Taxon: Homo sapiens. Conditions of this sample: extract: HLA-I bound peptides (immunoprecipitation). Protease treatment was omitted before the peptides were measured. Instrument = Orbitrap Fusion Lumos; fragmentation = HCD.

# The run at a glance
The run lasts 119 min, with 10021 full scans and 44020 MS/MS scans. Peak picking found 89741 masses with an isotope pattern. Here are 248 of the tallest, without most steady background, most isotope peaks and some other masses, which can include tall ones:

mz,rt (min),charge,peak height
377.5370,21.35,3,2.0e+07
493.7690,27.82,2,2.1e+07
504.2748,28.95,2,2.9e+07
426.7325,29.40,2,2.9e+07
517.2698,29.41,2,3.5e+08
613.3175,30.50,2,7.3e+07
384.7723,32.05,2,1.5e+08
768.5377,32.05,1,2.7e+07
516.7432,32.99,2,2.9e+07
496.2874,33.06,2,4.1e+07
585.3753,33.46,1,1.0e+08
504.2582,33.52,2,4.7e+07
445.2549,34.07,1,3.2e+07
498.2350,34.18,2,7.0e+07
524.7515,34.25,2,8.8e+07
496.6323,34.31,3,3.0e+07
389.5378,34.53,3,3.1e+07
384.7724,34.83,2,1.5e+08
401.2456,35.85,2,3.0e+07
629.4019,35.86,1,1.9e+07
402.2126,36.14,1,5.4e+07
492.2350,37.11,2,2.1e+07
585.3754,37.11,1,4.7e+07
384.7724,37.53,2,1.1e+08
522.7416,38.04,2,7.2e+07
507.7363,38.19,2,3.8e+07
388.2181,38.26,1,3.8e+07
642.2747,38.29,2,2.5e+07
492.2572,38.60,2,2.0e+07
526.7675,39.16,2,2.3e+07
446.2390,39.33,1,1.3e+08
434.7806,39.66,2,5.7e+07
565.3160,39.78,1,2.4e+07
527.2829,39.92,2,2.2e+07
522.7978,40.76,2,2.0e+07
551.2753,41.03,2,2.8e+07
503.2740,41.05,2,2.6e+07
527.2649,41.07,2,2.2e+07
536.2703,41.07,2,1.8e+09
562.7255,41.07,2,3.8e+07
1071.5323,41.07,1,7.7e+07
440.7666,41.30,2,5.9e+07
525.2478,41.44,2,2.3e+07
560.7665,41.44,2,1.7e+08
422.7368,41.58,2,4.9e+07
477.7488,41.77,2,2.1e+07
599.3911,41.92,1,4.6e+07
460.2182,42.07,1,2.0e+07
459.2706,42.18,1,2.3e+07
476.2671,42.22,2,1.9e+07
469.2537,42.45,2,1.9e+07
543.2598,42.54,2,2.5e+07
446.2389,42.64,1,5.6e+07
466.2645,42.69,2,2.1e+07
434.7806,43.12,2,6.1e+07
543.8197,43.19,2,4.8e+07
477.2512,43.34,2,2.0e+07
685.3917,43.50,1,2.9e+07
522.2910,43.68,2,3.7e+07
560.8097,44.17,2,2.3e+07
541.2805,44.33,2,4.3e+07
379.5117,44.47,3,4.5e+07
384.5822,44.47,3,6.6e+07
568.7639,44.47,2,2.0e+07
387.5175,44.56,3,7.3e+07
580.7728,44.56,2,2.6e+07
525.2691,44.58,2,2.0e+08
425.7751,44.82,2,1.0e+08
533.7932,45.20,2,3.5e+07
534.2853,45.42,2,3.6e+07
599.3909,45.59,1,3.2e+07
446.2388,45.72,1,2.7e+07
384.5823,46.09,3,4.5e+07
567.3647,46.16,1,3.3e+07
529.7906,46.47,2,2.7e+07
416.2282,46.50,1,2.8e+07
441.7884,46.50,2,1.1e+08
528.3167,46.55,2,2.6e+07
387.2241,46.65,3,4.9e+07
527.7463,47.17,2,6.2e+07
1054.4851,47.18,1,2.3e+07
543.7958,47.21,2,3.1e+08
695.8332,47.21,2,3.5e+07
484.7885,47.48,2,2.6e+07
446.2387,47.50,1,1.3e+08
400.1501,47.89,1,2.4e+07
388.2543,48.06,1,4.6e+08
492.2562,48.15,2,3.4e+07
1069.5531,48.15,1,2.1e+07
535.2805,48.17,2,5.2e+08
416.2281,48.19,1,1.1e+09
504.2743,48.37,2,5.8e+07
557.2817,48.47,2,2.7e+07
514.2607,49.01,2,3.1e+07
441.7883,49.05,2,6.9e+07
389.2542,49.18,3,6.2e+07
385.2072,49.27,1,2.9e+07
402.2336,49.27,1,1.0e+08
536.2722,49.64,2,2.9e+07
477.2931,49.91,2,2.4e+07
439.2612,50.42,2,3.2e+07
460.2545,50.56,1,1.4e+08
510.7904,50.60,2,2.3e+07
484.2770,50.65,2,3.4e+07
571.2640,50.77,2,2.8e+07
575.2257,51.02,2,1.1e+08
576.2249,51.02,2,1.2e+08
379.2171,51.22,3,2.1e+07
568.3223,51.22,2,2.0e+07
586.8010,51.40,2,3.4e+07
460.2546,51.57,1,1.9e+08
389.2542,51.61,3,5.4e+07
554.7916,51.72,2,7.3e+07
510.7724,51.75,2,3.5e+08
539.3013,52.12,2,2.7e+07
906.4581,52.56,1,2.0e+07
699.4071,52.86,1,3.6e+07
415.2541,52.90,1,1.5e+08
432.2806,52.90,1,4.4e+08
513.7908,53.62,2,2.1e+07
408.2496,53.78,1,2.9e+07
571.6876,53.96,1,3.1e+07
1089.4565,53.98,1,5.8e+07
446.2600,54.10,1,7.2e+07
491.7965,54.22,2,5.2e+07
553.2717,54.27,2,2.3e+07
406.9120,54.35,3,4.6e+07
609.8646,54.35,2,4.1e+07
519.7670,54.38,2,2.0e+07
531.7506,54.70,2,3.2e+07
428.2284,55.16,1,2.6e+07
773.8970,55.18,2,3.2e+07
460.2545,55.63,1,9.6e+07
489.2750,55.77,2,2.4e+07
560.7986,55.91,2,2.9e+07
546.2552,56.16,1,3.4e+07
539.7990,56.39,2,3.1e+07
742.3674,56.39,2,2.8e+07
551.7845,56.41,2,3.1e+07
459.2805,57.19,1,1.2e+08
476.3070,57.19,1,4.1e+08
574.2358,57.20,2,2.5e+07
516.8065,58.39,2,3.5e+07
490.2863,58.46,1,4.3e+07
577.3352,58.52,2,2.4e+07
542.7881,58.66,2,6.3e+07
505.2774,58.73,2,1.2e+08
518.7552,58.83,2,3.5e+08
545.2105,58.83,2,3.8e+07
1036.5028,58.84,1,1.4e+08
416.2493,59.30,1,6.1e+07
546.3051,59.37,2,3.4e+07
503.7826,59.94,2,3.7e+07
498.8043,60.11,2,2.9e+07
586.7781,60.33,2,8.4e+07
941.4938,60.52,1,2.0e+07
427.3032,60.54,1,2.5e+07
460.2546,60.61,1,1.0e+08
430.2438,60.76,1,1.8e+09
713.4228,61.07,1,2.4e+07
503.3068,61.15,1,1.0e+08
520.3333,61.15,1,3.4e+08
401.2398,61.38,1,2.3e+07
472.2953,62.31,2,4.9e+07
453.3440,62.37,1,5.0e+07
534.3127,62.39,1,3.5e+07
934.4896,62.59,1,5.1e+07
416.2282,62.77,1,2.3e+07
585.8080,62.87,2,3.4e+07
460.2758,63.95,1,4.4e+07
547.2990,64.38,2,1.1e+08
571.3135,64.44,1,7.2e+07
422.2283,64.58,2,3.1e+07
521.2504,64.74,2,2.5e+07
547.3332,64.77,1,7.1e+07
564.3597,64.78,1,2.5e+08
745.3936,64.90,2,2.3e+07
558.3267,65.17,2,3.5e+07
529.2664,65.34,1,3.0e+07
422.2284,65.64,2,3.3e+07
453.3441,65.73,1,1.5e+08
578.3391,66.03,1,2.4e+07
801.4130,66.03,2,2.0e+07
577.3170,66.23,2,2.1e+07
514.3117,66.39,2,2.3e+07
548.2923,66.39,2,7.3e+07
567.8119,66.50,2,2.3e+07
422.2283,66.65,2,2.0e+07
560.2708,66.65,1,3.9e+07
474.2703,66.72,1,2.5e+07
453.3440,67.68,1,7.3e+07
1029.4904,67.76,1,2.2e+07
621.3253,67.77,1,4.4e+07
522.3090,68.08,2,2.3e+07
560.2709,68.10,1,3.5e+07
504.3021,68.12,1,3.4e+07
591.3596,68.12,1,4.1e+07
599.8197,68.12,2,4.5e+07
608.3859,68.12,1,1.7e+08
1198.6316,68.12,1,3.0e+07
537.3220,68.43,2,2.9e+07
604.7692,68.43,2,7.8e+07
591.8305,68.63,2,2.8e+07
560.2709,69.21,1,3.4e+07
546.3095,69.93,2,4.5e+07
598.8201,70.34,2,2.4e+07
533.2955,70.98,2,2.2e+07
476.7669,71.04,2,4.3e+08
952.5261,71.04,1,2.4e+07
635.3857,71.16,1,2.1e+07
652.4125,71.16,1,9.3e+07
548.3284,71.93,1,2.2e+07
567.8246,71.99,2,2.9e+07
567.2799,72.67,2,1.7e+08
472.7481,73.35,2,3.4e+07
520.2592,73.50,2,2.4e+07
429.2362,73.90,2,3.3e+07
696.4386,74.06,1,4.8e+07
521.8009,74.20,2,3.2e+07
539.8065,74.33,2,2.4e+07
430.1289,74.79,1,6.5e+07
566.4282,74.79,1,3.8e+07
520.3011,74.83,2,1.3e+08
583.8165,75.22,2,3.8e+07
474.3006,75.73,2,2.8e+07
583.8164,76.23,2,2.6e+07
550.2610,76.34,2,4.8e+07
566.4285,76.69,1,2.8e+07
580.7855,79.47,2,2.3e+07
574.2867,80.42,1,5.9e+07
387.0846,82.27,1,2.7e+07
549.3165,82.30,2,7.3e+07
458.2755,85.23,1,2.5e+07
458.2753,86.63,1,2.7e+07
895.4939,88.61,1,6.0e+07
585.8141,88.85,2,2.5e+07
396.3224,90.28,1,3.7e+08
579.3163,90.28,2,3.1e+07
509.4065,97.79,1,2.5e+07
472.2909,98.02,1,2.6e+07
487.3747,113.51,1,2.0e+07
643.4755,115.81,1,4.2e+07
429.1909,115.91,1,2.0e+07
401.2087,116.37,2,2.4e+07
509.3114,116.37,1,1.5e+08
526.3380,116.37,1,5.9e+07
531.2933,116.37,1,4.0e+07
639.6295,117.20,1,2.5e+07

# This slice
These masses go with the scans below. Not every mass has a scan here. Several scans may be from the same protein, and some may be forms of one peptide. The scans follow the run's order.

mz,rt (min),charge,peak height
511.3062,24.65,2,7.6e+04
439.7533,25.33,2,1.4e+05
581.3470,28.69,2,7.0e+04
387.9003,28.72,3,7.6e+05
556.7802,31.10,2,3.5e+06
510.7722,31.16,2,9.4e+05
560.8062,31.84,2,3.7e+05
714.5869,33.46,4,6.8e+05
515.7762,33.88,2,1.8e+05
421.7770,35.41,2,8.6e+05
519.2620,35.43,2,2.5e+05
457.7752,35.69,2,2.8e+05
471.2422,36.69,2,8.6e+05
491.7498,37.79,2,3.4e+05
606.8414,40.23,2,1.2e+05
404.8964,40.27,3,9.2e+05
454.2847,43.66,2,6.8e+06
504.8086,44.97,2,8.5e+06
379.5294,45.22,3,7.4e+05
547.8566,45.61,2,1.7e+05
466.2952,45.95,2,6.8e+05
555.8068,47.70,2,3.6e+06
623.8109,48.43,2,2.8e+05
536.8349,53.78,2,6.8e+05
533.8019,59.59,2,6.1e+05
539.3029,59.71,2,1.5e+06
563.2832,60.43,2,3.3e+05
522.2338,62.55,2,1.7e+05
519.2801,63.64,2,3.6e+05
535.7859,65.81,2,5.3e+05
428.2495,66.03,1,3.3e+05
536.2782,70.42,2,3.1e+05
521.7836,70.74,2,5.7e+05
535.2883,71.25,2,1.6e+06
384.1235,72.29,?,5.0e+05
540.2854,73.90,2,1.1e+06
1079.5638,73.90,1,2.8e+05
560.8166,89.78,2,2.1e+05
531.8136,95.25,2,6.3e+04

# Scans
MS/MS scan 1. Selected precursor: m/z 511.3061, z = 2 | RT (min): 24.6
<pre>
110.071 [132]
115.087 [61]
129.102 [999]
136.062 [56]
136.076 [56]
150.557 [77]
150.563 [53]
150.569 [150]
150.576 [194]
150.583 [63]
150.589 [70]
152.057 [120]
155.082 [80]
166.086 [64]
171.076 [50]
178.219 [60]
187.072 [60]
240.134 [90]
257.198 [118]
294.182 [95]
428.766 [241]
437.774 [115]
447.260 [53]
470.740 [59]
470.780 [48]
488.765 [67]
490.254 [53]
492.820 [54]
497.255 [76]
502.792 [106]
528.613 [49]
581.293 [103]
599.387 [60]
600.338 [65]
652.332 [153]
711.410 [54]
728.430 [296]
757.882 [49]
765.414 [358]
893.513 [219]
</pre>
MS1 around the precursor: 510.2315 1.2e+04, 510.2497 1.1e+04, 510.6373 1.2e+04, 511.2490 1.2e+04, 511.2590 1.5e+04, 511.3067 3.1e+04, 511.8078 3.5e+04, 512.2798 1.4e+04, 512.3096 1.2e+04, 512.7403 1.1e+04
First choice: KKIAASEKF - 99%
Marked peaks: 765.414 -> y7, 728.430 -> b7, 428.766 -> b8 2+, 893.513 -> y8, 652.332 -> y6, 257.198 -> b2, 502.792 -> precursor-NH3 2+, 581.293 -> y5, 294.182 -> y2, 166.086 -> y1, 599.387 -> b6, 711.410 -> b7-NH3, 447.260 -> y8 2+

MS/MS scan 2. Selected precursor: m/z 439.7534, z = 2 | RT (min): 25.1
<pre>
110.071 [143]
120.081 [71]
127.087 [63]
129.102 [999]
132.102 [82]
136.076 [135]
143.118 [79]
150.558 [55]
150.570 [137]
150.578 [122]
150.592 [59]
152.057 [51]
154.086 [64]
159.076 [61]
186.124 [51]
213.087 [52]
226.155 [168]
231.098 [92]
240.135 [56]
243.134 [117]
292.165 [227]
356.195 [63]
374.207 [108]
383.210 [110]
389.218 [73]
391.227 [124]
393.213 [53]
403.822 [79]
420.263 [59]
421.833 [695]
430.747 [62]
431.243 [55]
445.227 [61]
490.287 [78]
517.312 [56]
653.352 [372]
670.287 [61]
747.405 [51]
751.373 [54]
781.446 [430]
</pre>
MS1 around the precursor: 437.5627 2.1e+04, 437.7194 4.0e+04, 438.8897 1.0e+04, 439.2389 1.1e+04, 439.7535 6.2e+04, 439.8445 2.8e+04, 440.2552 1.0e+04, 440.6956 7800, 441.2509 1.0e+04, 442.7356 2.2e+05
First choice: PKYKTEL - 80%
Marked peaks: 781.446 -> y6, 653.352 -> y5, 226.155 -> b2, 136.076 -> immonium Y, 391.227 -> y6 2+, 243.134 -> y2-H2O, 374.207 -> b6 2+, 132.102 -> y1, 490.287 -> y4, 389.218 -> b3, 430.747 -> precursor-H2O 2+, 420.263 -> internal-KYK, 517.312 -> b4, 431.243 -> precursor-NH3 2+, 393.213 -> internal-YKT, 747.405 -> b6

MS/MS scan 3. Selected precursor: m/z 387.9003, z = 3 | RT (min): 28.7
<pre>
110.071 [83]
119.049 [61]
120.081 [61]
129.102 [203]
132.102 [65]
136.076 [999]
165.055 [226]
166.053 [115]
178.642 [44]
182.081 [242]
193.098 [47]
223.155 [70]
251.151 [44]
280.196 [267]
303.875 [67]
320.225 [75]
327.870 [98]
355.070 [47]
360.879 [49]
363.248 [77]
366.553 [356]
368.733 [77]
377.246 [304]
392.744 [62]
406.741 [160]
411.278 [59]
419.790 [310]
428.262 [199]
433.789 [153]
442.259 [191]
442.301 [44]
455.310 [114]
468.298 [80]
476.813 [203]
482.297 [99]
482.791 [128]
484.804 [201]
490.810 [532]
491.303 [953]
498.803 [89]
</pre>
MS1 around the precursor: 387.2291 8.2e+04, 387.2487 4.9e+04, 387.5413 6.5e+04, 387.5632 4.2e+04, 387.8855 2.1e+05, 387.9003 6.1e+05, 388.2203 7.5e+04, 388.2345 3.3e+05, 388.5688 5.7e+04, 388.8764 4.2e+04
First choice: RKVVRNLNY - 99%
Marked peaks: 136.076 -> immonium Y, 490.810 -> b8 2+, 377.246 -> b6 2+, 182.081 -> y1, 433.789 -> b7 2+, 482.297 -> b8-NH3 2+, 368.733 -> b6-NH3 2+, 320.225 -> b5 2+

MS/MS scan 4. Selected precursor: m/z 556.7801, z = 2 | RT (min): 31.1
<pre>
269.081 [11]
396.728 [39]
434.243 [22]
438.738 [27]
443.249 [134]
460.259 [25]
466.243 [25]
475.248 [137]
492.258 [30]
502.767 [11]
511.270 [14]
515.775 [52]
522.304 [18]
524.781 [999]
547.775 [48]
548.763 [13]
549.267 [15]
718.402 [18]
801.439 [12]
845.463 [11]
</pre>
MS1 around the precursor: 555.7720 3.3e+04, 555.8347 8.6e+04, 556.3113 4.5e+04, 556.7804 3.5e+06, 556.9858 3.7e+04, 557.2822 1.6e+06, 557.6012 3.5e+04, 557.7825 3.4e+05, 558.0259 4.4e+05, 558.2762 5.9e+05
First choice: ETM[+15.9949]GRALRY - 90%
Marked peaks: 524.781 -> precursor-CH4SO 2+, 547.775 -> precursor-H2O 2+, 492.258 -> y8 2+, 460.259 -> y8-CH4SO 2+, 466.243 -> b8 2+, 434.243 -> y3-NH3, 718.402 -> y6-NH3, 522.304 -> y4

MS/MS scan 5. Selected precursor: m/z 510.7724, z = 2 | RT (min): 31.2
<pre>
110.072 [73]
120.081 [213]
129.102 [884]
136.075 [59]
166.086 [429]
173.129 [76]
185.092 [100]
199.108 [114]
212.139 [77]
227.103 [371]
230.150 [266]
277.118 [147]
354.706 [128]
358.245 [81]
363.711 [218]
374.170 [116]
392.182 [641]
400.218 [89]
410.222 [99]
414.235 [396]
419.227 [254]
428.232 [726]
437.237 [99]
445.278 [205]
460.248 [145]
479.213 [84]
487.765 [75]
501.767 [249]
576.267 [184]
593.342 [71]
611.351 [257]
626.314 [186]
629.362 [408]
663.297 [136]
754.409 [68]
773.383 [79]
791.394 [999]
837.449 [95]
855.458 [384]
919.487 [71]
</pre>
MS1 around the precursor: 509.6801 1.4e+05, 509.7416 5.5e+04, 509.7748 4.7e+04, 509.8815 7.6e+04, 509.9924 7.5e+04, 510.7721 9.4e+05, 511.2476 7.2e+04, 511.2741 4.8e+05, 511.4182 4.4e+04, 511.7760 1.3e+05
First choice: TKKSPSPEF - 99%
Marked peaks: 791.394 -> y7, 428.232 -> b8 2+, 392.182 -> y3, 166.086 -> y1, 629.362 -> b6, 855.458 -> b8, 227.103 -> internal-PE, 230.150 -> b2, 611.351 -> b6-H2O, 419.227 -> b8-H2O 2+, 501.767 -> precursor-H2O 2+, 363.711 -> b7 2+, 120.081 -> immonium F, 445.278 -> b4, 576.267 -> y5, 277.118 -> y2-H2O, 460.248 -> y8 2+, 663.297 -> y6, 354.706 -> b7-H2O 2+, 374.170 -> y3-H2O, 199.108 -> internal-PE-CO, 185.092 -> internal-SP, 837.449 -> b8-H2O, 400.218 -> internal-KSPS, 479.213 -> y4, 358.245 -> b3, 773.383 -> y7-H2O, 212.139 -> b2-H2O, 919.487 -> y8

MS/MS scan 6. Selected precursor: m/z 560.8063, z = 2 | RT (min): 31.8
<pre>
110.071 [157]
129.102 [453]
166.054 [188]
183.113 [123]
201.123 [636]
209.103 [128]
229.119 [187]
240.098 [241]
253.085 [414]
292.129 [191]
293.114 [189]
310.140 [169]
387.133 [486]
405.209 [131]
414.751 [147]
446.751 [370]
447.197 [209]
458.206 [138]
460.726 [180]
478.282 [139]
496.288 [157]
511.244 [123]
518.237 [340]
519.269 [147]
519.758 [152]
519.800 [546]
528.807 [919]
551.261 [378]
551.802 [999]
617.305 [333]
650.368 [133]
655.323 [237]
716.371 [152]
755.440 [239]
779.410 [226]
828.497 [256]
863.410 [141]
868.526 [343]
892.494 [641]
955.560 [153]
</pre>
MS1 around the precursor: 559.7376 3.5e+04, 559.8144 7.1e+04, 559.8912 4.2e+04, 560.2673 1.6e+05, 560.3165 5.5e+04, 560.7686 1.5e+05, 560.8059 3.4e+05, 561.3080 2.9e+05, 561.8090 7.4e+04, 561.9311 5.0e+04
First choice: EVLERKISM[+15.9949] - 99%
Marked peaks: 551.802 -> precursor-H2O 2+, 528.807 -> precursor-CH4SO 2+, 892.494 -> y7, 201.123 -> a2, 253.085 -> y2, 446.751 -> y7 2+, 868.526 -> b7, 828.497 -> y7-CH4SO, 755.440 -> b6, 779.410 -> y6, 166.054 -> y1, 229.119 -> b2, 496.288 -> y8 2+, 955.560 -> b8, 414.751 -> y7-CH4SO 2+, 478.282 -> b8 2+, 650.368 -> y5

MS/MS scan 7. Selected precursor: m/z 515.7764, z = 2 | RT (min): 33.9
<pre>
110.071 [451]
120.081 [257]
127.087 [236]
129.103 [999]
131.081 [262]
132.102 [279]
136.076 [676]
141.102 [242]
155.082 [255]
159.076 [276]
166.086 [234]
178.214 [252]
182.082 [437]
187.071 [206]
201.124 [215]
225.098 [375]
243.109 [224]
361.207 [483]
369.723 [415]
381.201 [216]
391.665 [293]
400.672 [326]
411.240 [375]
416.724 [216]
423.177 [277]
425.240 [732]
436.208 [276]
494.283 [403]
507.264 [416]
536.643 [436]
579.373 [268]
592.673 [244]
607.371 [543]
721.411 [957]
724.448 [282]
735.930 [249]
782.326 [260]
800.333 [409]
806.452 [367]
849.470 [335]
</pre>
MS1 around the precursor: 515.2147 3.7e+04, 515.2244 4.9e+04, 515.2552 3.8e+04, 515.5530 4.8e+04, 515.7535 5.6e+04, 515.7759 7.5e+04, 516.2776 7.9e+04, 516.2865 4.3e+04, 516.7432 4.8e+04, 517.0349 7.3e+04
First choice: SHRLINQY - 95%
Marked peaks: 721.411 -> b6, 425.240 -> b7 2+, 136.076 -> immonium Y, 607.371 -> b5, 361.207 -> b6 2+, 110.071 -> immonium H, 182.082 -> y1, 507.264 -> precursor-NH3 2+, 494.283 -> b4, 225.098 -> b2, 806.452 -> y6, 849.470 -> b7, 579.373 -> a5, 243.109 -> internal-NQ, 381.201 -> b3, 416.724 -> b7-NH3 2+

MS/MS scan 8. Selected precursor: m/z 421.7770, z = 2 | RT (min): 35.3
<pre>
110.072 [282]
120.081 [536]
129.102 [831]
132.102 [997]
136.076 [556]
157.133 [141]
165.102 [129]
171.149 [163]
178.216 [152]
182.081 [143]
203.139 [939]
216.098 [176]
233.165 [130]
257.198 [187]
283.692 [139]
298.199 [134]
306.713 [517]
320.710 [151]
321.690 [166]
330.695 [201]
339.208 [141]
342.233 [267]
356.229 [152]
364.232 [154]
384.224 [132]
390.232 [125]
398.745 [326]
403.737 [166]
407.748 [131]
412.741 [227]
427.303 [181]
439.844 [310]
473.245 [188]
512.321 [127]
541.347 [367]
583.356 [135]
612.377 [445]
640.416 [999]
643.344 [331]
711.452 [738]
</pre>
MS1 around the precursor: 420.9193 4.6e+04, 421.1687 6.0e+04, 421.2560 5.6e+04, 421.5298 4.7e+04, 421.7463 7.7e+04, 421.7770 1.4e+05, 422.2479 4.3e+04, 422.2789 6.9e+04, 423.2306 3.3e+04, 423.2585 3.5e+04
First choice: KKAVGGVAL - 90% / KKANVVAL - 10%
Marked peaks, taking the likeliest candidate: 640.416 -> b7, 132.102 -> y1, 203.139 -> y2, 711.452 -> b8, 541.347 -> b6, 257.198 -> b2, 427.303 -> b4, 356.229 -> b8 2+, 320.710 -> b7 2+

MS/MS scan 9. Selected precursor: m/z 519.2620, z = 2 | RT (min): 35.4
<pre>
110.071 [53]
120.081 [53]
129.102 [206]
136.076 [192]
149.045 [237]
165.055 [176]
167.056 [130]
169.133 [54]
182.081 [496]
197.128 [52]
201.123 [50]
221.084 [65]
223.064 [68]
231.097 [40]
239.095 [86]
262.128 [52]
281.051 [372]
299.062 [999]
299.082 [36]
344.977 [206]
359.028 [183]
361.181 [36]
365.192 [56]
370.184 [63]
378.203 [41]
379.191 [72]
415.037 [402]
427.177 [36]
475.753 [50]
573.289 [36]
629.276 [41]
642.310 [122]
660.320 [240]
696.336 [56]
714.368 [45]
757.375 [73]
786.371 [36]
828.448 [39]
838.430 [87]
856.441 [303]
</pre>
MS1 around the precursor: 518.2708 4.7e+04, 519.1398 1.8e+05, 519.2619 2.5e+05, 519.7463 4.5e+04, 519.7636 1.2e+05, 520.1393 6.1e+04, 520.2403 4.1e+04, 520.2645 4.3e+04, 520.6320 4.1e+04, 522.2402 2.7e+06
First choice: VKSEESPVY - 99%
Marked peaks: 182.081 -> y1, 856.441 -> b8, 660.320 -> b6, 136.076 -> immonium Y, 642.310 -> b6-H2O, 838.430 -> b8-H2O, 757.375 -> b7, 379.191 -> b7 2+, 370.184 -> b7-H2O 2+, 378.203 -> y3, 828.448 -> a8, 573.289 -> b5

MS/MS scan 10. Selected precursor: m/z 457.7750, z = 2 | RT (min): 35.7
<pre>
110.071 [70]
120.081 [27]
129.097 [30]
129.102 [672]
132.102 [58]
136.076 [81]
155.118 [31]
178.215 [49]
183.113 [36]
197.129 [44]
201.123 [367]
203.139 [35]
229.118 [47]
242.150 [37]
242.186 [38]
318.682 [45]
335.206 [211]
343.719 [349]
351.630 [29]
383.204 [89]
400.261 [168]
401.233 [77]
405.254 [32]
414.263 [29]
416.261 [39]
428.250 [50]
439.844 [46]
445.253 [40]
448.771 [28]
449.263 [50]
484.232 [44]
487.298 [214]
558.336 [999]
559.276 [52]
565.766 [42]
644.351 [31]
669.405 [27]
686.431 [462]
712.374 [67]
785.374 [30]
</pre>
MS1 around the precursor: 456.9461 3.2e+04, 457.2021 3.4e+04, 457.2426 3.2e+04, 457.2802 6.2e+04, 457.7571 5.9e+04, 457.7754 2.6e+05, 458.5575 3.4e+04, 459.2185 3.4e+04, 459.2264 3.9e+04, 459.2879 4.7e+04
First choice: DLKAARQL - 99%
Marked peaks: 558.336 -> y5, 686.431 -> y6, 201.123 -> a2, 343.719 -> y6 2+, 487.298 -> y4, 335.206 -> y6-NH3 2+, 400.261 -> y7 2+, 132.102 -> y1, 449.263 -> precursor-NH3 2+, 428.250 -> b4, 229.118 -> b2, 416.261 -> y3, 242.186 -> internal-LK, 242.150 -> y2-H2O, 448.771 -> precursor-H2O 2+, 669.405 -> y6-NH3

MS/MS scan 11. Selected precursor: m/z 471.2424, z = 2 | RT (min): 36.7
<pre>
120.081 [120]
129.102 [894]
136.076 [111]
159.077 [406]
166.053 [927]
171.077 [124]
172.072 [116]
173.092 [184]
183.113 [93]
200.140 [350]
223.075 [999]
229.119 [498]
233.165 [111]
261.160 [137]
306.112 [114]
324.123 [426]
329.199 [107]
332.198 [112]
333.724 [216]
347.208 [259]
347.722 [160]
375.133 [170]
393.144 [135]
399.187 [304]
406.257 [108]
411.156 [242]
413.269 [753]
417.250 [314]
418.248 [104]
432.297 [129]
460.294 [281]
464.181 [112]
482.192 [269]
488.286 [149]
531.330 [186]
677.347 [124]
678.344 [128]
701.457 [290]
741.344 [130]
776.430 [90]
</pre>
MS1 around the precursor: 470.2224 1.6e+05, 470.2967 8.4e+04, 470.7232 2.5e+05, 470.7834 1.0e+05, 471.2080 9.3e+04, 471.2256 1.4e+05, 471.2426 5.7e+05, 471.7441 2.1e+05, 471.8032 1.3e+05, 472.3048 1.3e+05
First choice: AKFIASTGM[+15.9949] - 99%
Marked peaks: 223.075 -> y2, 166.053 -> y1, 324.123 -> y3, 159.077 -> y2-CH4SO, 200.140 -> b2, 460.294 -> b4, 482.192 -> y5, 347.208 -> b3, 411.156 -> y4, 531.330 -> b5, 261.160 -> internal-FI, 393.144 -> y4-H2O, 432.297 -> a4, 678.344 -> y7-CH4SO, 120.081 -> immonium F, 306.112 -> y3-H2O, 332.198 -> internal-FIA, 464.181 -> y5-H2O, 233.165 -> internal-FI-CO, 329.199 -> b3-H2O, 183.113 -> b2-NH3, 776.430 -> b8

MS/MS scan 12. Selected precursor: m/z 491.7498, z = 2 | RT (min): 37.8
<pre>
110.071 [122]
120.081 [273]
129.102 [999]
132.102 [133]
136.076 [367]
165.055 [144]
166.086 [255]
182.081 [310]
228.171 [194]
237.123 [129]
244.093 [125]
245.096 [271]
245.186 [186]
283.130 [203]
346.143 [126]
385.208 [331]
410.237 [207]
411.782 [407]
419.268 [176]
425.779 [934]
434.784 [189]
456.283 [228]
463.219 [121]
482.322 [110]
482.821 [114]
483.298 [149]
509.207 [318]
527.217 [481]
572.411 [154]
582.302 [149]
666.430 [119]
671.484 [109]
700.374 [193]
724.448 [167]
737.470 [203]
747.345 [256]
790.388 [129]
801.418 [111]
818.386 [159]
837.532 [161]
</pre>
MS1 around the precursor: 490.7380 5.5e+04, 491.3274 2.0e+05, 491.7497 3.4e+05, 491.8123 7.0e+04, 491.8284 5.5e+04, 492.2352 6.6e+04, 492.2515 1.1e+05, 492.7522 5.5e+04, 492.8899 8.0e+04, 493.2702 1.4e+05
First choice: VKVEPM[+15.9949]TY - 99%
Marked peaks: 527.217 -> y4, 136.076 -> immonium Y, 509.207 -> y4-H2O, 182.081 -> y1, 456.283 -> b4, 283.130 -> y2, 228.171 -> b2, 700.374 -> b6, 346.143 -> internal-PM[+15.9949]T, 463.219 -> y4-CH4SO, 801.418 -> b7

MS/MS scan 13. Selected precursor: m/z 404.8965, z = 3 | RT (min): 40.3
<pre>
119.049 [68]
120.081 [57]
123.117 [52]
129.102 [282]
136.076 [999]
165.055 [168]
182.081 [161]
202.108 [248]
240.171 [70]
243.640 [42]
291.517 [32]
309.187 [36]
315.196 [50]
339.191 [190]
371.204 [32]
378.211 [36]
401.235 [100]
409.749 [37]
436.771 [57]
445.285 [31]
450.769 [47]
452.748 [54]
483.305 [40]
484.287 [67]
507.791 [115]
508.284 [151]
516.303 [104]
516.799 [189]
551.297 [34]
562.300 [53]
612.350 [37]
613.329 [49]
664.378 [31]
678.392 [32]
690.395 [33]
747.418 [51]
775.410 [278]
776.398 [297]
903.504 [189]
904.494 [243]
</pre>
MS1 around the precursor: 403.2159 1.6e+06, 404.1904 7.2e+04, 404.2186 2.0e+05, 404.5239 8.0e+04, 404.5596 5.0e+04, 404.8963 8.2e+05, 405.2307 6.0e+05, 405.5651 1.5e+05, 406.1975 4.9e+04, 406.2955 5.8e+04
First choice: KKYELRVNY - 99%
Marked peaks: 136.076 -> immonium Y, 776.398 -> y6-NH3, 129.102 -> b2 2+, 775.410 -> y6-H2O, 182.081 -> y1, 507.791 -> b8-NH3 2+, 516.303 -> b8 2+, 401.235 -> b6-NH3 2+, 240.171 -> b2-NH3, 562.300 -> internal-YELR, 450.769 -> b7-NH3 2+, 483.305 -> internal-LRVN, 409.749 -> b6 2+, 551.297 -> y4, 664.378 -> y5

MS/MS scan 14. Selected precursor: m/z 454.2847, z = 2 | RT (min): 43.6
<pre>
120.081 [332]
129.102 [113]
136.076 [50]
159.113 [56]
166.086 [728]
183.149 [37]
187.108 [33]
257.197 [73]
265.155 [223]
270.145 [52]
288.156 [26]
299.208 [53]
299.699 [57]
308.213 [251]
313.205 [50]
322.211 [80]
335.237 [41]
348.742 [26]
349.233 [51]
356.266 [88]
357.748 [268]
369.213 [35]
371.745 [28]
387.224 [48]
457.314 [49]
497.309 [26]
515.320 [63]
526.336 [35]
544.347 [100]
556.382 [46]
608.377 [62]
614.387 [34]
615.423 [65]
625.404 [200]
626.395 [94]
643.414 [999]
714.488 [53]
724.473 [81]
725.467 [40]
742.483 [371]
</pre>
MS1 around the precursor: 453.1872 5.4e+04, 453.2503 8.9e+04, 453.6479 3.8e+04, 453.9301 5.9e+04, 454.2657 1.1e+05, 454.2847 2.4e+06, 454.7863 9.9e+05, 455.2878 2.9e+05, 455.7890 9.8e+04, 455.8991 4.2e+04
First choice: KKVTSVVF - 99%
Marked peaks: 643.414 -> b6, 166.086 -> y1, 742.483 -> b7, 120.081 -> immonium F, 265.155 -> y2, 625.404 -> b6-H2O, 544.347 -> b5, 356.266 -> b3, 724.473 -> b7-H2O, 322.211 -> b6 2+, 257.197 -> b2, 615.423 -> a6, 159.113 -> internal-SV-CO, 714.488 -> a7, 270.145 -> internal-VTS-H2O, 313.205 -> b6-H2O 2+, 457.314 -> b4, 387.224 -> internal-VTSV, 526.336 -> b5-H2O, 187.108 -> internal-SV, 371.745 -> b7 2+, 288.156 -> internal-VTS

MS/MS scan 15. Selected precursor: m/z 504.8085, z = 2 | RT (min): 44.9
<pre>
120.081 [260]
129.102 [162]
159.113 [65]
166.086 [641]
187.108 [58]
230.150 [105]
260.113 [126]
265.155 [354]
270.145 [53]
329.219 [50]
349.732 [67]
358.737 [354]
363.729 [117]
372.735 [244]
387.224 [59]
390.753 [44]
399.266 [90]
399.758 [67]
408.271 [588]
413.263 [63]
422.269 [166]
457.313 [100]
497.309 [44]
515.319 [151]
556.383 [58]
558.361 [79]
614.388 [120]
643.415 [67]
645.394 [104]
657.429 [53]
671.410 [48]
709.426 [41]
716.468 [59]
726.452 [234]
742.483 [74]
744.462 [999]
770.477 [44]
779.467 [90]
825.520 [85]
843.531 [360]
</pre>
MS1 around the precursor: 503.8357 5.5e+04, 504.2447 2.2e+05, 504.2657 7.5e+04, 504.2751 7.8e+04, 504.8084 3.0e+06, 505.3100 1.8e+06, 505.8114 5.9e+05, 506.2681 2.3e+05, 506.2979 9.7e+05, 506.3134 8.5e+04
Against scan 14, this peptide measures about 101.05 Da heavier. Recurring here: scan 14's y1 and y2. Moved by the same mass, divided by the ion's charge: scan 14's b3 to 457.313 (b4 here), b4 to 558.361 (b5 here), b5 to 645.394 (b6 here), b6 to 744.462 (b7 here), b6 2+ to 372.735 (b7 2+ here).
First choice: TKKVTSVVF - 99%
Marked peaks: 744.462 -> b7, 166.086 -> y1, 843.531 -> b8, 265.155 -> y2, 120.081 -> immonium F, 372.735 -> b7 2+, 726.452 -> b7-H2O, 422.269 -> b8 2+, 363.729 -> b7-H2O 2+, 230.150 -> b2, 645.394 -> b6, 457.313 -> b4, 779.467 -> y7, 825.520 -> b8-H2O, 558.361 -> b5, 159.113 -> internal-SV-CO, 413.263 -> b8-H2O 2+, 716.468 -> a7, 387.224 -> internal-VTSV, 187.108 -> internal-SV, 329.219 -> internal-KVT

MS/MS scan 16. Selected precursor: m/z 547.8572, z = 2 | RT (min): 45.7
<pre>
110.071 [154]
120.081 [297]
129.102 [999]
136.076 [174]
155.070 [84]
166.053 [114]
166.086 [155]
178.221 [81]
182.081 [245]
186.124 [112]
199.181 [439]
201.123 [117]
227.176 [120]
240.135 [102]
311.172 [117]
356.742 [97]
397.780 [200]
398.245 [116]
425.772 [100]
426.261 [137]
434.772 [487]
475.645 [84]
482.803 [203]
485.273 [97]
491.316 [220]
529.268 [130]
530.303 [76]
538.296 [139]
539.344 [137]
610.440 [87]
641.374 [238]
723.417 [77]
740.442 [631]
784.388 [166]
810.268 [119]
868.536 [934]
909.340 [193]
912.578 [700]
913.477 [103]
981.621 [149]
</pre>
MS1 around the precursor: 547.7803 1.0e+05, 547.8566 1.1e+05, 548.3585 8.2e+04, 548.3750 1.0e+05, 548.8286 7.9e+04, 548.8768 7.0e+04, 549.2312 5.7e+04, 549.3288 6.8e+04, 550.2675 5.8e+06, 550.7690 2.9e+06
First choice: LLKVRPQQL - 99%
Marked peaks: 868.536 -> y7, 740.442 -> y6, 434.772 -> y7 2+, 199.181 -> a2, 641.374 -> y5, 491.316 -> y8 2+, 482.803 -> y8-NH3 2+, 981.621 -> y8, 426.261 -> y7-NH3 2+, 539.344 -> precursor-NH3 2+, 227.176 -> b2, 485.273 -> y4, 610.440 -> b5, 723.417 -> y6-NH3

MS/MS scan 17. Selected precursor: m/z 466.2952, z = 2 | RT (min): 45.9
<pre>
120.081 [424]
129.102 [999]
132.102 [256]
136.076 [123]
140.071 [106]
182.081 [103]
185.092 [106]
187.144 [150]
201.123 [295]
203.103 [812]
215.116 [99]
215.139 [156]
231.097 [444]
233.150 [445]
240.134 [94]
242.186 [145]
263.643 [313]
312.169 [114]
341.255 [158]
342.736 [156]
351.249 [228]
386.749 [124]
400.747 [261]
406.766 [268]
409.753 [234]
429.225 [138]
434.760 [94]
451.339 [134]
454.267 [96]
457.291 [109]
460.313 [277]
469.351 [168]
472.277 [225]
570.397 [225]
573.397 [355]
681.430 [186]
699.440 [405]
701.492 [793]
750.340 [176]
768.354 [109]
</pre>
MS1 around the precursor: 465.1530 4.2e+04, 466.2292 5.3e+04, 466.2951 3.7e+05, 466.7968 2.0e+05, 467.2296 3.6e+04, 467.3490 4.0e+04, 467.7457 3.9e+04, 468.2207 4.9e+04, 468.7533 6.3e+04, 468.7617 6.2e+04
First choice: TEKIKVTL - 99%
Marked peaks: 203.103 -> a2, 701.492 -> y6, 233.150 -> y2, 231.097 -> b2, 699.440 -> b6, 573.397 -> y5, 201.123 -> internal-VT, 460.313 -> y4, 406.766 -> y7-H2O 2+, 400.747 -> b7 2+, 132.102 -> y1, 351.249 -> y6 2+, 472.277 -> b4, 681.430 -> b6-H2O, 469.351 -> internal-KIKV, 341.255 -> internal-IKV, 342.736 -> y6-NH3 2+, 215.139 -> y2-H2O, 242.186 -> internal-KI, 457.291 -> precursor-H2O 2+, 454.267 -> b4-H2O

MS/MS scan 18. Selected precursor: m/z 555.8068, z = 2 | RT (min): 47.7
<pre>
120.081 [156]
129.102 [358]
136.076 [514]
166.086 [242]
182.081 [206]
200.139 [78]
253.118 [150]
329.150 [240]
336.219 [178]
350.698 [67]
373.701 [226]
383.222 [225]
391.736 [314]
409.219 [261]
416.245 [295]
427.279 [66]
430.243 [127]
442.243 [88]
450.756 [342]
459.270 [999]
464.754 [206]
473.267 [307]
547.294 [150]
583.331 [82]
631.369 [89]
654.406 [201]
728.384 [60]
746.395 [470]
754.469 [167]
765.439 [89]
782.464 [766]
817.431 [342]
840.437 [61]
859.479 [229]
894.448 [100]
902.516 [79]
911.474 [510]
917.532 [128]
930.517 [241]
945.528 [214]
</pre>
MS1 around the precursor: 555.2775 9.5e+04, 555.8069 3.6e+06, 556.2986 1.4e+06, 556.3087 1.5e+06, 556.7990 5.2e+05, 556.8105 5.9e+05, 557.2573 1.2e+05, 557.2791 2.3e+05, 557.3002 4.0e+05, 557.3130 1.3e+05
First choice: AKARLNQYF - 99%
Marked peaks: 782.464 -> b7, 136.076 -> immonium Y, 911.474 -> y7, 391.736 -> b7 2+, 473.267 -> b8 2+, 166.086 -> y1, 329.150 -> y2, 383.222 -> b7-NH3 2+, 945.528 -> b8, 464.754 -> b8-NH3 2+, 654.406 -> b6, 754.469 -> a7, 120.081 -> immonium F, 547.294 -> precursor-NH3 2+, 917.532 -> a8, 894.448 -> y7-NH3, 765.439 -> b7-NH3, 200.139 -> b2, 427.279 -> b4, 840.437 -> y6
Likely co-fragmented peptide: RKQFADIAY/2 at m/z 556.30, with 182.081 -> y1, 253.118 -> y2, 631.369 -> b5, 746.395 -> b6, 859.479 -> b7, 930.517 -> b8

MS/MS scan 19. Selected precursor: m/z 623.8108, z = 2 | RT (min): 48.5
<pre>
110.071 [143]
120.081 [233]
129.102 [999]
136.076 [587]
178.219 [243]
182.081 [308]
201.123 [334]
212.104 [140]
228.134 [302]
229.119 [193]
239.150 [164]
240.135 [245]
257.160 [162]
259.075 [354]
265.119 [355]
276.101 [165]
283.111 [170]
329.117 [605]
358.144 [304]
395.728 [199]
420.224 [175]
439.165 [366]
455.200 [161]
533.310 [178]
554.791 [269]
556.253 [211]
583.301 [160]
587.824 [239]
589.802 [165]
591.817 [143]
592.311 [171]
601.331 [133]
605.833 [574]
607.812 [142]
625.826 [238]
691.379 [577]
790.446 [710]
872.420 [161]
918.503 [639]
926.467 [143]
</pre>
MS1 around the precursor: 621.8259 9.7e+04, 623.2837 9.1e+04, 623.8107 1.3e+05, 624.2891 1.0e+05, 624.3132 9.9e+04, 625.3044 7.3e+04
First choice: KQYISAVQM[+15.9949]Y - 99%
Marked peaks: 790.446 -> b7, 918.503 -> b8, 329.117 -> y2, 136.076 -> immonium Y, 691.379 -> b6, 439.165 -> y3-H2O, 265.119 -> y2-CH4SO, 201.123 -> internal-IS, 182.081 -> y1, 228.134 -> internal-VQ, 240.135 -> b2-NH3, 395.728 -> b7 2+, 533.310 -> b4, 420.224 -> b3, 276.101 -> internal-QM[+15.9949], 239.150 -> b2-H2O, 257.160 -> b2, 926.467 -> y8-CH4SO

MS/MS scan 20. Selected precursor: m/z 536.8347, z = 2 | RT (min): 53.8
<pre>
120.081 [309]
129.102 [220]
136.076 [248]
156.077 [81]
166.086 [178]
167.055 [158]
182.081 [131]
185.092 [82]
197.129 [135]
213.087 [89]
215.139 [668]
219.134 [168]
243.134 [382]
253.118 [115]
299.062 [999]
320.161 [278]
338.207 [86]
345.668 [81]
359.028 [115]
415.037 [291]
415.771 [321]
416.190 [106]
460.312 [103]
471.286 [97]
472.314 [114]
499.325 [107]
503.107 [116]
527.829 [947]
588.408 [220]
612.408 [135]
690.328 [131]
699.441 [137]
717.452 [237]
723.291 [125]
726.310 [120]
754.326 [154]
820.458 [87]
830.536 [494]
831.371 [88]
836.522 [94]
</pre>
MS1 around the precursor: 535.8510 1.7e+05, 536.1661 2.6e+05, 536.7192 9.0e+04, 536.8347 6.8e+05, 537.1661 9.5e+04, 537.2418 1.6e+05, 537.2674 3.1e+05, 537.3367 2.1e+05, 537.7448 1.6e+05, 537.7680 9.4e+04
First choice: EIIEKLKSL - 80% / EILEKKLSL - 5%
Marked peaks, taking the likeliest candidate: 527.829 -> precursor-H2O 2+, 215.139 -> a2, 830.536 -> y7, 243.134 -> b2, 415.771 -> y7 2+, 717.452 -> y6, 588.408 -> y5, 219.134 -> y2, 699.441 -> y6-H2O, 472.314 -> y8 2+, 499.325 -> internal-EKLK, 460.312 -> y4, 471.286 -> b8 2+, 836.522 -> b7-H2O, 338.207 -> b3-H2O

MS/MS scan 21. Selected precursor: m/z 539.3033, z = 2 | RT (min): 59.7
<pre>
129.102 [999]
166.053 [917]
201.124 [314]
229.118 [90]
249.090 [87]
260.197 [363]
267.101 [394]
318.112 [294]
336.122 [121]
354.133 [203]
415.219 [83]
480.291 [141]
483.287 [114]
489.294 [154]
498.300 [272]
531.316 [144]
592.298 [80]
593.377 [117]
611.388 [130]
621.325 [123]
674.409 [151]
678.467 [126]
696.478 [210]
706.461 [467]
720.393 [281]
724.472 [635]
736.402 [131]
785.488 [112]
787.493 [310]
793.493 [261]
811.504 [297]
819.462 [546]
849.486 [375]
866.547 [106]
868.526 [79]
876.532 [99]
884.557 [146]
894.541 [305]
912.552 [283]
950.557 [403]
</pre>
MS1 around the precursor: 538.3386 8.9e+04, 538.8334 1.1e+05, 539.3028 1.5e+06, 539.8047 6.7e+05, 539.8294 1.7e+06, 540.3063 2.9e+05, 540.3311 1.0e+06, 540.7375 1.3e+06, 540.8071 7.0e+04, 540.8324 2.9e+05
First choice: EVIRILSTM[+15.9949] - 99%
Marked peaks: 166.053 -> y1, 724.472 -> b6, 706.461 -> b6-H2O, 267.101 -> y2, 849.486 -> y7, 201.124 -> a2, 894.541 -> b8-H2O, 811.504 -> b7, 912.552 -> b8, 498.300 -> b4, 793.493 -> b7-H2O, 696.478 -> a6, 354.133 -> y3, 884.557 -> a8, 480.291 -> b4-H2O, 736.402 -> y6, 611.388 -> b5, 336.122 -> y3-H2O, 593.377 -> b5-H2O, 785.488 -> y7-CH4SO, 229.118 -> b2, 249.090 -> y2-H2O
Likely co-fragmented peptide: KYITDVVKL/2 at m/z 539.83, with 260.197 -> y2, 621.325 -> b5, 674.409 -> y6, 720.393 -> b6, 787.493 -> y7, 819.462 -> b7, 950.557 -> y8

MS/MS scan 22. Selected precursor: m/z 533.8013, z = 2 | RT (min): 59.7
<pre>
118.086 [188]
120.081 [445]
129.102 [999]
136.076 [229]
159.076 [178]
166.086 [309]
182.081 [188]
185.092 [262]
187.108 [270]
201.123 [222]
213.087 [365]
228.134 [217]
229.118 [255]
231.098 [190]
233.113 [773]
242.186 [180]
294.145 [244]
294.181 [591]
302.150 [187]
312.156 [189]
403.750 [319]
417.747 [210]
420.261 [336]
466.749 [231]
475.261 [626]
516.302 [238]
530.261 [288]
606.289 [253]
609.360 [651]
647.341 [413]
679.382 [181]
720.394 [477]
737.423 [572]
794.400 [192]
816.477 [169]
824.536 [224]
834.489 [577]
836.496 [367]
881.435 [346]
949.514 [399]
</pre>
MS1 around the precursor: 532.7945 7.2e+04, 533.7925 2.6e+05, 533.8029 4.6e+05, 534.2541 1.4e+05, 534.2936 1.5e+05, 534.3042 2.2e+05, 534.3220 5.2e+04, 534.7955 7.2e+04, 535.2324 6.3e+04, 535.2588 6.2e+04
First choice: KKYPGFLDV - 90%
Marked peaks: 233.113 -> y2, 475.261 -> b8 2+, 834.489 -> b7, 120.081 -> immonium F, 647.341 -> y6, 949.514 -> b8, 420.261 -> b3, 530.261 -> internal-PGFLD, 466.749 -> b8-NH3 2+, 136.076 -> immonium Y, 417.747 -> b7 2+, 118.086 -> y1, 302.150 -> internal-PGF, 816.477 -> b7-H2O

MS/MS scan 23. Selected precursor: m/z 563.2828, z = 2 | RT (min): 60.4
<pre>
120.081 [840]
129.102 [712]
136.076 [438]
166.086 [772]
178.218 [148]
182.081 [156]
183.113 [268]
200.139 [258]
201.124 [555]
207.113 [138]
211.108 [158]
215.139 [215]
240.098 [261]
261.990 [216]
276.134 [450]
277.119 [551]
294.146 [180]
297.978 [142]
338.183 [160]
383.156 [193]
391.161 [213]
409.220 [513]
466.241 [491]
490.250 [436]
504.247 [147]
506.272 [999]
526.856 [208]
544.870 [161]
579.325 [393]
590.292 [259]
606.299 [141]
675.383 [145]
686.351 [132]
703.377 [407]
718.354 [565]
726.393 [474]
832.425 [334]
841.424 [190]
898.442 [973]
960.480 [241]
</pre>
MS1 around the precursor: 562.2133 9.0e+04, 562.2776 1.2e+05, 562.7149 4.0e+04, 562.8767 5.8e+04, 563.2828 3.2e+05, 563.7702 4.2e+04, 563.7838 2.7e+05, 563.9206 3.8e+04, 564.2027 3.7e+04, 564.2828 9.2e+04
First choice: AKFDQIEQF - 90%
Marked peaks: 120.081 -> immonium F, 166.086 -> y1, 277.119 -> y2-NH3, 276.134 -> y2-H2O, 703.377 -> b6, 832.425 -> b7, 183.113 -> b2-NH3, 590.292 -> b5, 200.139 -> b2, 960.480 -> b8, 391.161 -> internal-FDQ, 294.146 -> y2, 504.247 -> internal-FDQI, 675.383 -> a6, 686.351 -> b6-NH3

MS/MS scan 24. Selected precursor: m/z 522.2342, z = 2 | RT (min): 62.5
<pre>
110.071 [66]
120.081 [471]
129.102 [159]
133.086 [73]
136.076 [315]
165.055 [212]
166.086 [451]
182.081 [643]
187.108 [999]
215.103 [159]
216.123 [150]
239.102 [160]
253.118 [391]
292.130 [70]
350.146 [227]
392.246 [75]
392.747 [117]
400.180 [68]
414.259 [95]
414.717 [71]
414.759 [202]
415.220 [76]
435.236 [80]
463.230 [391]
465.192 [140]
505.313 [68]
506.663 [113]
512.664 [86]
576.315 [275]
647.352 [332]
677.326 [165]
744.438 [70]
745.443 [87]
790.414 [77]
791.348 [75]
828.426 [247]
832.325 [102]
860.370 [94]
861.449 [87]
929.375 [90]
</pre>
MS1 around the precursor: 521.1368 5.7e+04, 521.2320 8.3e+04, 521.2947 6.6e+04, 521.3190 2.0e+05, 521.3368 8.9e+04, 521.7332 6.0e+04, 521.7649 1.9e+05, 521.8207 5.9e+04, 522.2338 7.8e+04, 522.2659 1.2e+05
First choice: AQHSYFGSF - 90%
Marked peaks: 120.081 -> immonium F, 166.086 -> y1, 253.118 -> y2, 136.076 -> immonium Y, 860.370 -> b8-H2O, 791.348 -> b7, 292.130 -> y3-H2O, 110.071 -> immonium H

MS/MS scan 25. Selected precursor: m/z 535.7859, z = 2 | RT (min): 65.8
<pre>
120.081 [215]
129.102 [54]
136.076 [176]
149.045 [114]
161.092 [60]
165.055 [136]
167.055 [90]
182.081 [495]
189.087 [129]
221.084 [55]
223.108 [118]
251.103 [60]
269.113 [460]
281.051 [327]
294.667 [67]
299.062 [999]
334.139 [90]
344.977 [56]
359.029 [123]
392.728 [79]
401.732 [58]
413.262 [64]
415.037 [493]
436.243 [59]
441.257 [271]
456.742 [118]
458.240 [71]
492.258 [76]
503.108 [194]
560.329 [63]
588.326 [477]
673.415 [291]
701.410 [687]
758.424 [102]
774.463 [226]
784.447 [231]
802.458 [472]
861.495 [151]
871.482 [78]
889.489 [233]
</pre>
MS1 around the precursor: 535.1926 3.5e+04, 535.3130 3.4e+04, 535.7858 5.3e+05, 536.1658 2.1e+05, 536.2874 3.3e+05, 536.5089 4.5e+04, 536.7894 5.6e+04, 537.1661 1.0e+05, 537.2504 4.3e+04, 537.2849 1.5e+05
First choice: RGNIFLTSY - 99%
Marked peaks: 701.410 -> b6, 182.081 -> y1, 588.326 -> b5, 802.458 -> b7, 269.113 -> y2, 673.415 -> a6, 441.257 -> b4, 889.489 -> b8, 784.447 -> b7-H2O, 774.463 -> a7, 120.081 -> immonium F, 136.076 -> immonium Y, 861.495 -> a8, 189.087 -> internal-TS, 392.728 -> b7-H2O 2+, 871.482 -> b8-H2O, 294.667 -> b5 2+, 413.262 -> a4, 560.329 -> a5, 251.103 -> y2-H2O, 161.092 -> internal-TS-CO, 436.243 -> b8-H2O 2+, 401.732 -> b7 2+

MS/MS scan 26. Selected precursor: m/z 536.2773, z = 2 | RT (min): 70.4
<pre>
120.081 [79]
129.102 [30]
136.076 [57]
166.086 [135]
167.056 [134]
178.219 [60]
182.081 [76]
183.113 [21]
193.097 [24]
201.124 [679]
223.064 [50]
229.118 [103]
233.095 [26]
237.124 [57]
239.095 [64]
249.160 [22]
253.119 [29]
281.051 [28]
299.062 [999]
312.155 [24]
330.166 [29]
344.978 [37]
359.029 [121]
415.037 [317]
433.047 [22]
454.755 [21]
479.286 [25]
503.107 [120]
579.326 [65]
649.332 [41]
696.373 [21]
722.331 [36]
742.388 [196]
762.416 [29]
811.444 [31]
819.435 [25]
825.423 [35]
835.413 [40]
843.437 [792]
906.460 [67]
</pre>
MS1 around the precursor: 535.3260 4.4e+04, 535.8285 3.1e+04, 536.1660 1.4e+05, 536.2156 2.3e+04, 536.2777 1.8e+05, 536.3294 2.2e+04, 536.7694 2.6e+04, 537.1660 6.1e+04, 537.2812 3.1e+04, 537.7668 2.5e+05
First choice: DITYRIGSF - 99%
Marked peaks: 843.437 -> y7, 201.124 -> a2, 742.388 -> y6, 166.086 -> y1, 229.118 -> b2, 120.081 -> immonium F, 579.326 -> y5, 136.076 -> immonium Y, 649.332 -> b5, 825.423 -> y7-H2O, 253.119 -> y2, 330.166 -> b3, 762.416 -> b6, 819.435 -> b7, 312.155 -> b3-H2O

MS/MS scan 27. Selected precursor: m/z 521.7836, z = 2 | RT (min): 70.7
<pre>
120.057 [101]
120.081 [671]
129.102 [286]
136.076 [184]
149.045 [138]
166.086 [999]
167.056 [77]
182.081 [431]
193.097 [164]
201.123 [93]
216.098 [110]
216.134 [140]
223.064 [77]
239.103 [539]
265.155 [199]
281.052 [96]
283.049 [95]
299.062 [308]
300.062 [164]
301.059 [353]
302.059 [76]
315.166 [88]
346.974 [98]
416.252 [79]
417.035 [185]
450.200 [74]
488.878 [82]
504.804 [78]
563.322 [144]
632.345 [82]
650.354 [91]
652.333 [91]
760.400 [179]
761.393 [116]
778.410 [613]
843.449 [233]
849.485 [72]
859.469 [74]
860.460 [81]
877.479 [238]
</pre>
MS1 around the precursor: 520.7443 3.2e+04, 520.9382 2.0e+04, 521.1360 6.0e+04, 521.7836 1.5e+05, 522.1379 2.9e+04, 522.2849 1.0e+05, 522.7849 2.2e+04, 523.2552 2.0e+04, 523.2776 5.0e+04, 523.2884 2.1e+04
First choice: SKLSFSQVF - 99%
Marked peaks: 166.086 -> y1, 120.081 -> immonium F, 778.410 -> b7, 877.479 -> b8, 265.155 -> y2, 760.400 -> b7-H2O, 563.322 -> b5, 216.134 -> b2, 761.393 -> b7-NH3, 216.098 -> internal-SQ, 201.123 -> internal-LS, 650.354 -> b6, 315.166 -> internal-SQV, 632.345 -> b6-H2O, 860.460 -> b8-NH3, 416.252 -> b4, 859.469 -> b8-H2O, 450.200 -> internal-SFSQ, 849.485 -> a8

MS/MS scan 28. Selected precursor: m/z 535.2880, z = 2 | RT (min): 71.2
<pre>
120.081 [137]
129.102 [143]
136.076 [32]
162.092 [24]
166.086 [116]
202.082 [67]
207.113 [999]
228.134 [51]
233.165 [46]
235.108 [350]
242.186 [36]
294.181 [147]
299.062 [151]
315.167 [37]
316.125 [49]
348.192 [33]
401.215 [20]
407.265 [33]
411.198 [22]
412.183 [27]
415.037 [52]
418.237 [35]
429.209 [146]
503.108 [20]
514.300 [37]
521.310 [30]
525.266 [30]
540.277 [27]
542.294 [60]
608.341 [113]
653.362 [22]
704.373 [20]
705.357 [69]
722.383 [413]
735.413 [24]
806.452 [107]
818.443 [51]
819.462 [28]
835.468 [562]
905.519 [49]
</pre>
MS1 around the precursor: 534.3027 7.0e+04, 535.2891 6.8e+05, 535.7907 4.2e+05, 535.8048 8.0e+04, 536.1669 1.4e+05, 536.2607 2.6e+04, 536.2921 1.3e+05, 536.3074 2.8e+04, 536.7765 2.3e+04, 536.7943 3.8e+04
First choice: SFINSNLKF - 99%
Marked peaks: 207.113 -> a2, 835.468 -> y7, 722.383 -> y6, 235.108 -> b2, 294.181 -> y2, 429.209 -> internal-INSN, 120.081 -> immonium F, 166.086 -> y1, 608.341 -> y5, 705.357 -> y6-NH3, 202.082 -> internal-NS, 228.134 -> internal-IN, 818.443 -> y7-NH3, 316.125 -> internal-NSN, 315.167 -> internal-INS, 242.186 -> internal-LK, 418.237 -> y7 2+, 407.265 -> y3, 348.192 -> b3, 521.310 -> y4, 704.373 -> y6-H2O

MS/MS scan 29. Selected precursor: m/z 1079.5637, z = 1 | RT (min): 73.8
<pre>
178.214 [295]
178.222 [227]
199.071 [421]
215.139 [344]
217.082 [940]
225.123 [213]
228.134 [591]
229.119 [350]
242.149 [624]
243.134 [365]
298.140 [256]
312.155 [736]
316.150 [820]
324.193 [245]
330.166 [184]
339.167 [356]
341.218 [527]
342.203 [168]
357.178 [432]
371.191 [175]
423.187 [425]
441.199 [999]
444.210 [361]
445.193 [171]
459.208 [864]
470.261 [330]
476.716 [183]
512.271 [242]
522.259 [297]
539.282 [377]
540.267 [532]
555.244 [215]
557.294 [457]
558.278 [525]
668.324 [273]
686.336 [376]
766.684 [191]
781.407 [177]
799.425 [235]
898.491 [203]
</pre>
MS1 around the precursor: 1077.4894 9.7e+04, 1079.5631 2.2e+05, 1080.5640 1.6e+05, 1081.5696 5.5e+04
First choice: EISEVQLVY - 99%
Marked peaks: 441.199 -> b4-H2O, 459.208 -> b4, 316.150 -> internal-SEV, 540.267 -> b5-H2O, 341.218 -> internal-VQL, 558.278 -> b5, 357.178 -> internal-EVQ, 686.336 -> b6, 243.134 -> b2, 444.210 -> internal-SEVQ, 339.167 -> internal-EVQ-H2O, 215.139 -> a2, 470.261 -> internal-EVQL, 668.324 -> b6-H2O, 298.140 -> internal-SEV-H2O, 799.425 -> b7, 898.491 -> b8, 330.166 -> b3, 781.407 -> b7-H2O

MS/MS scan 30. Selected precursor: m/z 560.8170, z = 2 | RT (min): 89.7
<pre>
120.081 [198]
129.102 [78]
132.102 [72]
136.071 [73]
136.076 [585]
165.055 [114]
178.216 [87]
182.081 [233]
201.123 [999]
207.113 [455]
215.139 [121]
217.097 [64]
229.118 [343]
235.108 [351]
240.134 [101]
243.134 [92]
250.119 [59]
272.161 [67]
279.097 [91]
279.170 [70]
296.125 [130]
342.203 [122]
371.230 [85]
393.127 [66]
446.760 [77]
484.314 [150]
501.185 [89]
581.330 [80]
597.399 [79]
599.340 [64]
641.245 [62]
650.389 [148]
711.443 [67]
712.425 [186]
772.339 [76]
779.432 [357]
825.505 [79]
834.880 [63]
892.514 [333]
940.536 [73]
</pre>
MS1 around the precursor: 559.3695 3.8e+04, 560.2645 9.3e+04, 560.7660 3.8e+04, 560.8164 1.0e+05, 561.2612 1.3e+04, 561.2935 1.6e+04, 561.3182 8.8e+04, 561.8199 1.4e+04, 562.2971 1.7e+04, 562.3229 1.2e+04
First choice: DLIEKLLNY - 99%
Marked peaks: 201.123 -> a2, 136.076 -> immonium Y, 779.432 -> y6, 229.118 -> b2, 892.514 -> y7, 182.081 -> y1, 712.425 -> b6, 484.314 -> internal-LIEK, 650.389 -> y5, 296.125 -> y2, 342.203 -> b3, 215.139 -> internal-IE-CO, 243.134 -> internal-IE, 279.097 -> y2-NH3, 371.230 -> internal-IEK, 581.330 -> b5-H2O, 825.505 -> b7, 446.760 -> y7 2+, 599.340 -> b5

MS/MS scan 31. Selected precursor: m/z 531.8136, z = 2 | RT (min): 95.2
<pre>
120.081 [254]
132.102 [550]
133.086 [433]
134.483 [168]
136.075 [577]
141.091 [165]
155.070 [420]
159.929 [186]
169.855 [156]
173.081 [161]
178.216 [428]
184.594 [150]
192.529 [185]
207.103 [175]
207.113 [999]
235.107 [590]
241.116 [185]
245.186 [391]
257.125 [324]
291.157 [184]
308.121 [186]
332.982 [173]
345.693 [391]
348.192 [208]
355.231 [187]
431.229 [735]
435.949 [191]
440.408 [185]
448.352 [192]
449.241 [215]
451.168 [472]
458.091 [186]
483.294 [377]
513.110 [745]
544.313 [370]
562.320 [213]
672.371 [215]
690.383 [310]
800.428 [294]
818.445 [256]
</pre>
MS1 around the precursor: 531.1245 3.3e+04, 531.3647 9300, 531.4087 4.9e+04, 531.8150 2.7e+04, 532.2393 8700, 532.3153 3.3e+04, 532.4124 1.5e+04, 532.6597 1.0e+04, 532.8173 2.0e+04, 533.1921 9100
First choice: AYLTIQQLL - 99%
Marked peaks: 207.113 -> a2, 431.229 -> b4-H2O, 235.107 -> b2, 136.075 -> immonium Y, 132.102 -> y1, 245.186 -> y2, 483.294 -> y4-H2O, 544.313 -> b5-H2O, 257.125 -> internal-QQ, 690.383 -> b6, 800.428 -> b7-H2O, 818.445 -> b7, 449.241 -> b4, 672.371 -> b6-H2O, 562.320 -> b5, 348.192 -> b3, 355.231 -> y3-H2O

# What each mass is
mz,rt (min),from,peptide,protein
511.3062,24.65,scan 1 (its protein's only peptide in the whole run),KKIAASEKF,AOAH (rests on one peptide)
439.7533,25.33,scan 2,PKYKTEL (uncertain),-
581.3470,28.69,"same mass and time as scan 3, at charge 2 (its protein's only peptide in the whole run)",RKVVRNLNY,MCCC2 (rests on one peptide)
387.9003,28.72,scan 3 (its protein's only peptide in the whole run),RKVVRNLNY,MCCC2 (rests on one peptide)
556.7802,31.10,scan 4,ETM[+15.9949]GRALRY,ELF1 (or a close relative)
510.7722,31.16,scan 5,TKKSPSPEF,FOLH1 (or a close relative)
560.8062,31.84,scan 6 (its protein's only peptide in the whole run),EVLERKISM[+15.9949],PHACTR4 (rests on one peptide)
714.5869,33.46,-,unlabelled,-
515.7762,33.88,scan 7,SHRLINQY,AADAC
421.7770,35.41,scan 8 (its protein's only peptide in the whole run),KKAVGGVAL,PEX12 (rests on one peptide)
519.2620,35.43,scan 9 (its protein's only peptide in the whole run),VKSEESPVY,CENPC (rests on one peptide)
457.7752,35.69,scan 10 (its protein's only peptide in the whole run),DLKAARQL,CLUAP1 (rests on one peptide)
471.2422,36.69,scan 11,AKFIASTGM[+15.9949],PRPF19
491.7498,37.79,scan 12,VKVEPM[+15.9949]TY,DSN1
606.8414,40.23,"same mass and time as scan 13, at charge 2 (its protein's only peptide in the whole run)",KKYELRVNY,MTHFR (rests on one peptide)
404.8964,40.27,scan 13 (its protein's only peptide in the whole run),KKYELRVNY,MTHFR (rests on one peptide)
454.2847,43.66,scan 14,KKVTSVVF,PRPF19
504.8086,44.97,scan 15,TKKVTSVVF,PRPF19
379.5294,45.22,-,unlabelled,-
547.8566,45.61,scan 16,LLKVRPQQL,ITIH4
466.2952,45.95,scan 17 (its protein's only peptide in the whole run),TEKIKVTL,ARL4A (rests on one peptide)
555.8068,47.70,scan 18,AKARLNQYF,DHX9
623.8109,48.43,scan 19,KQYISAVQM[+15.9949]Y,CTR9
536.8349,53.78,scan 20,EIIEKLKSL (uncertain),-
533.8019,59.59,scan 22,KKYPGFLDV,AADAC
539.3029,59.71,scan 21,EVIRILSTM[+15.9949],ACACA
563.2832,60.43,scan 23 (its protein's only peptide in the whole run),AKFDQIEQF,ZBTB20 (rests on one peptide)
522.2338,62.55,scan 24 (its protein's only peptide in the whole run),AQHSYFGSF,RUBCN (rests on one peptide)
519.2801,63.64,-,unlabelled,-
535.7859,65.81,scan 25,RGNIFLTSY,PLXNB2
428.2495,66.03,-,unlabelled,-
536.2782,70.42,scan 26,DITYRIGSF,ACACA
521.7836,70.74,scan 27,SKLSFSQVF,ANAPC5
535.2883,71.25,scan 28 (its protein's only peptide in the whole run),SFINSNLKF,CYLD (rests on one peptide)
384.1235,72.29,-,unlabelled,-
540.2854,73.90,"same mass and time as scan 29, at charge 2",EISEVQLVY,VPS8
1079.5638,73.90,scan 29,EISEVQLVY,VPS8
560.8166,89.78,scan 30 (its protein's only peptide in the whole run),DLIEKLLNY,POLR2L (rests on one peptide)
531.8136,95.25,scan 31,AYLTIQQLL,ITIH4

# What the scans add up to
- Scans 7 and 22: 2 peptides of Arylacetamide deacetylase (AADAC, P22760). These scans cover residues 309-317 and 384-391 of its 399 residues.
- Scans 11, 14 and 15: 3 peptides of Pre-mRNA-processing factor 19 (PRPF19, Q9UMS4). These scans cover residues 264-272 and 487-495 of its 504 residues.
- Scans 16 and 31: 2 peptides of Inter-alpha-trypsin inhibitor heavy chain H4 (ITIH4, Q14624). These scans cover residues 160-168 and 549-557 of its 930 residues.
- Scans 21 and 26: 2 peptides of Acetyl-CoA carboxylase 1 (ACACA, Q13085). These scans cover residues 1683-1691 and 2333-2341 of its 2346 residues.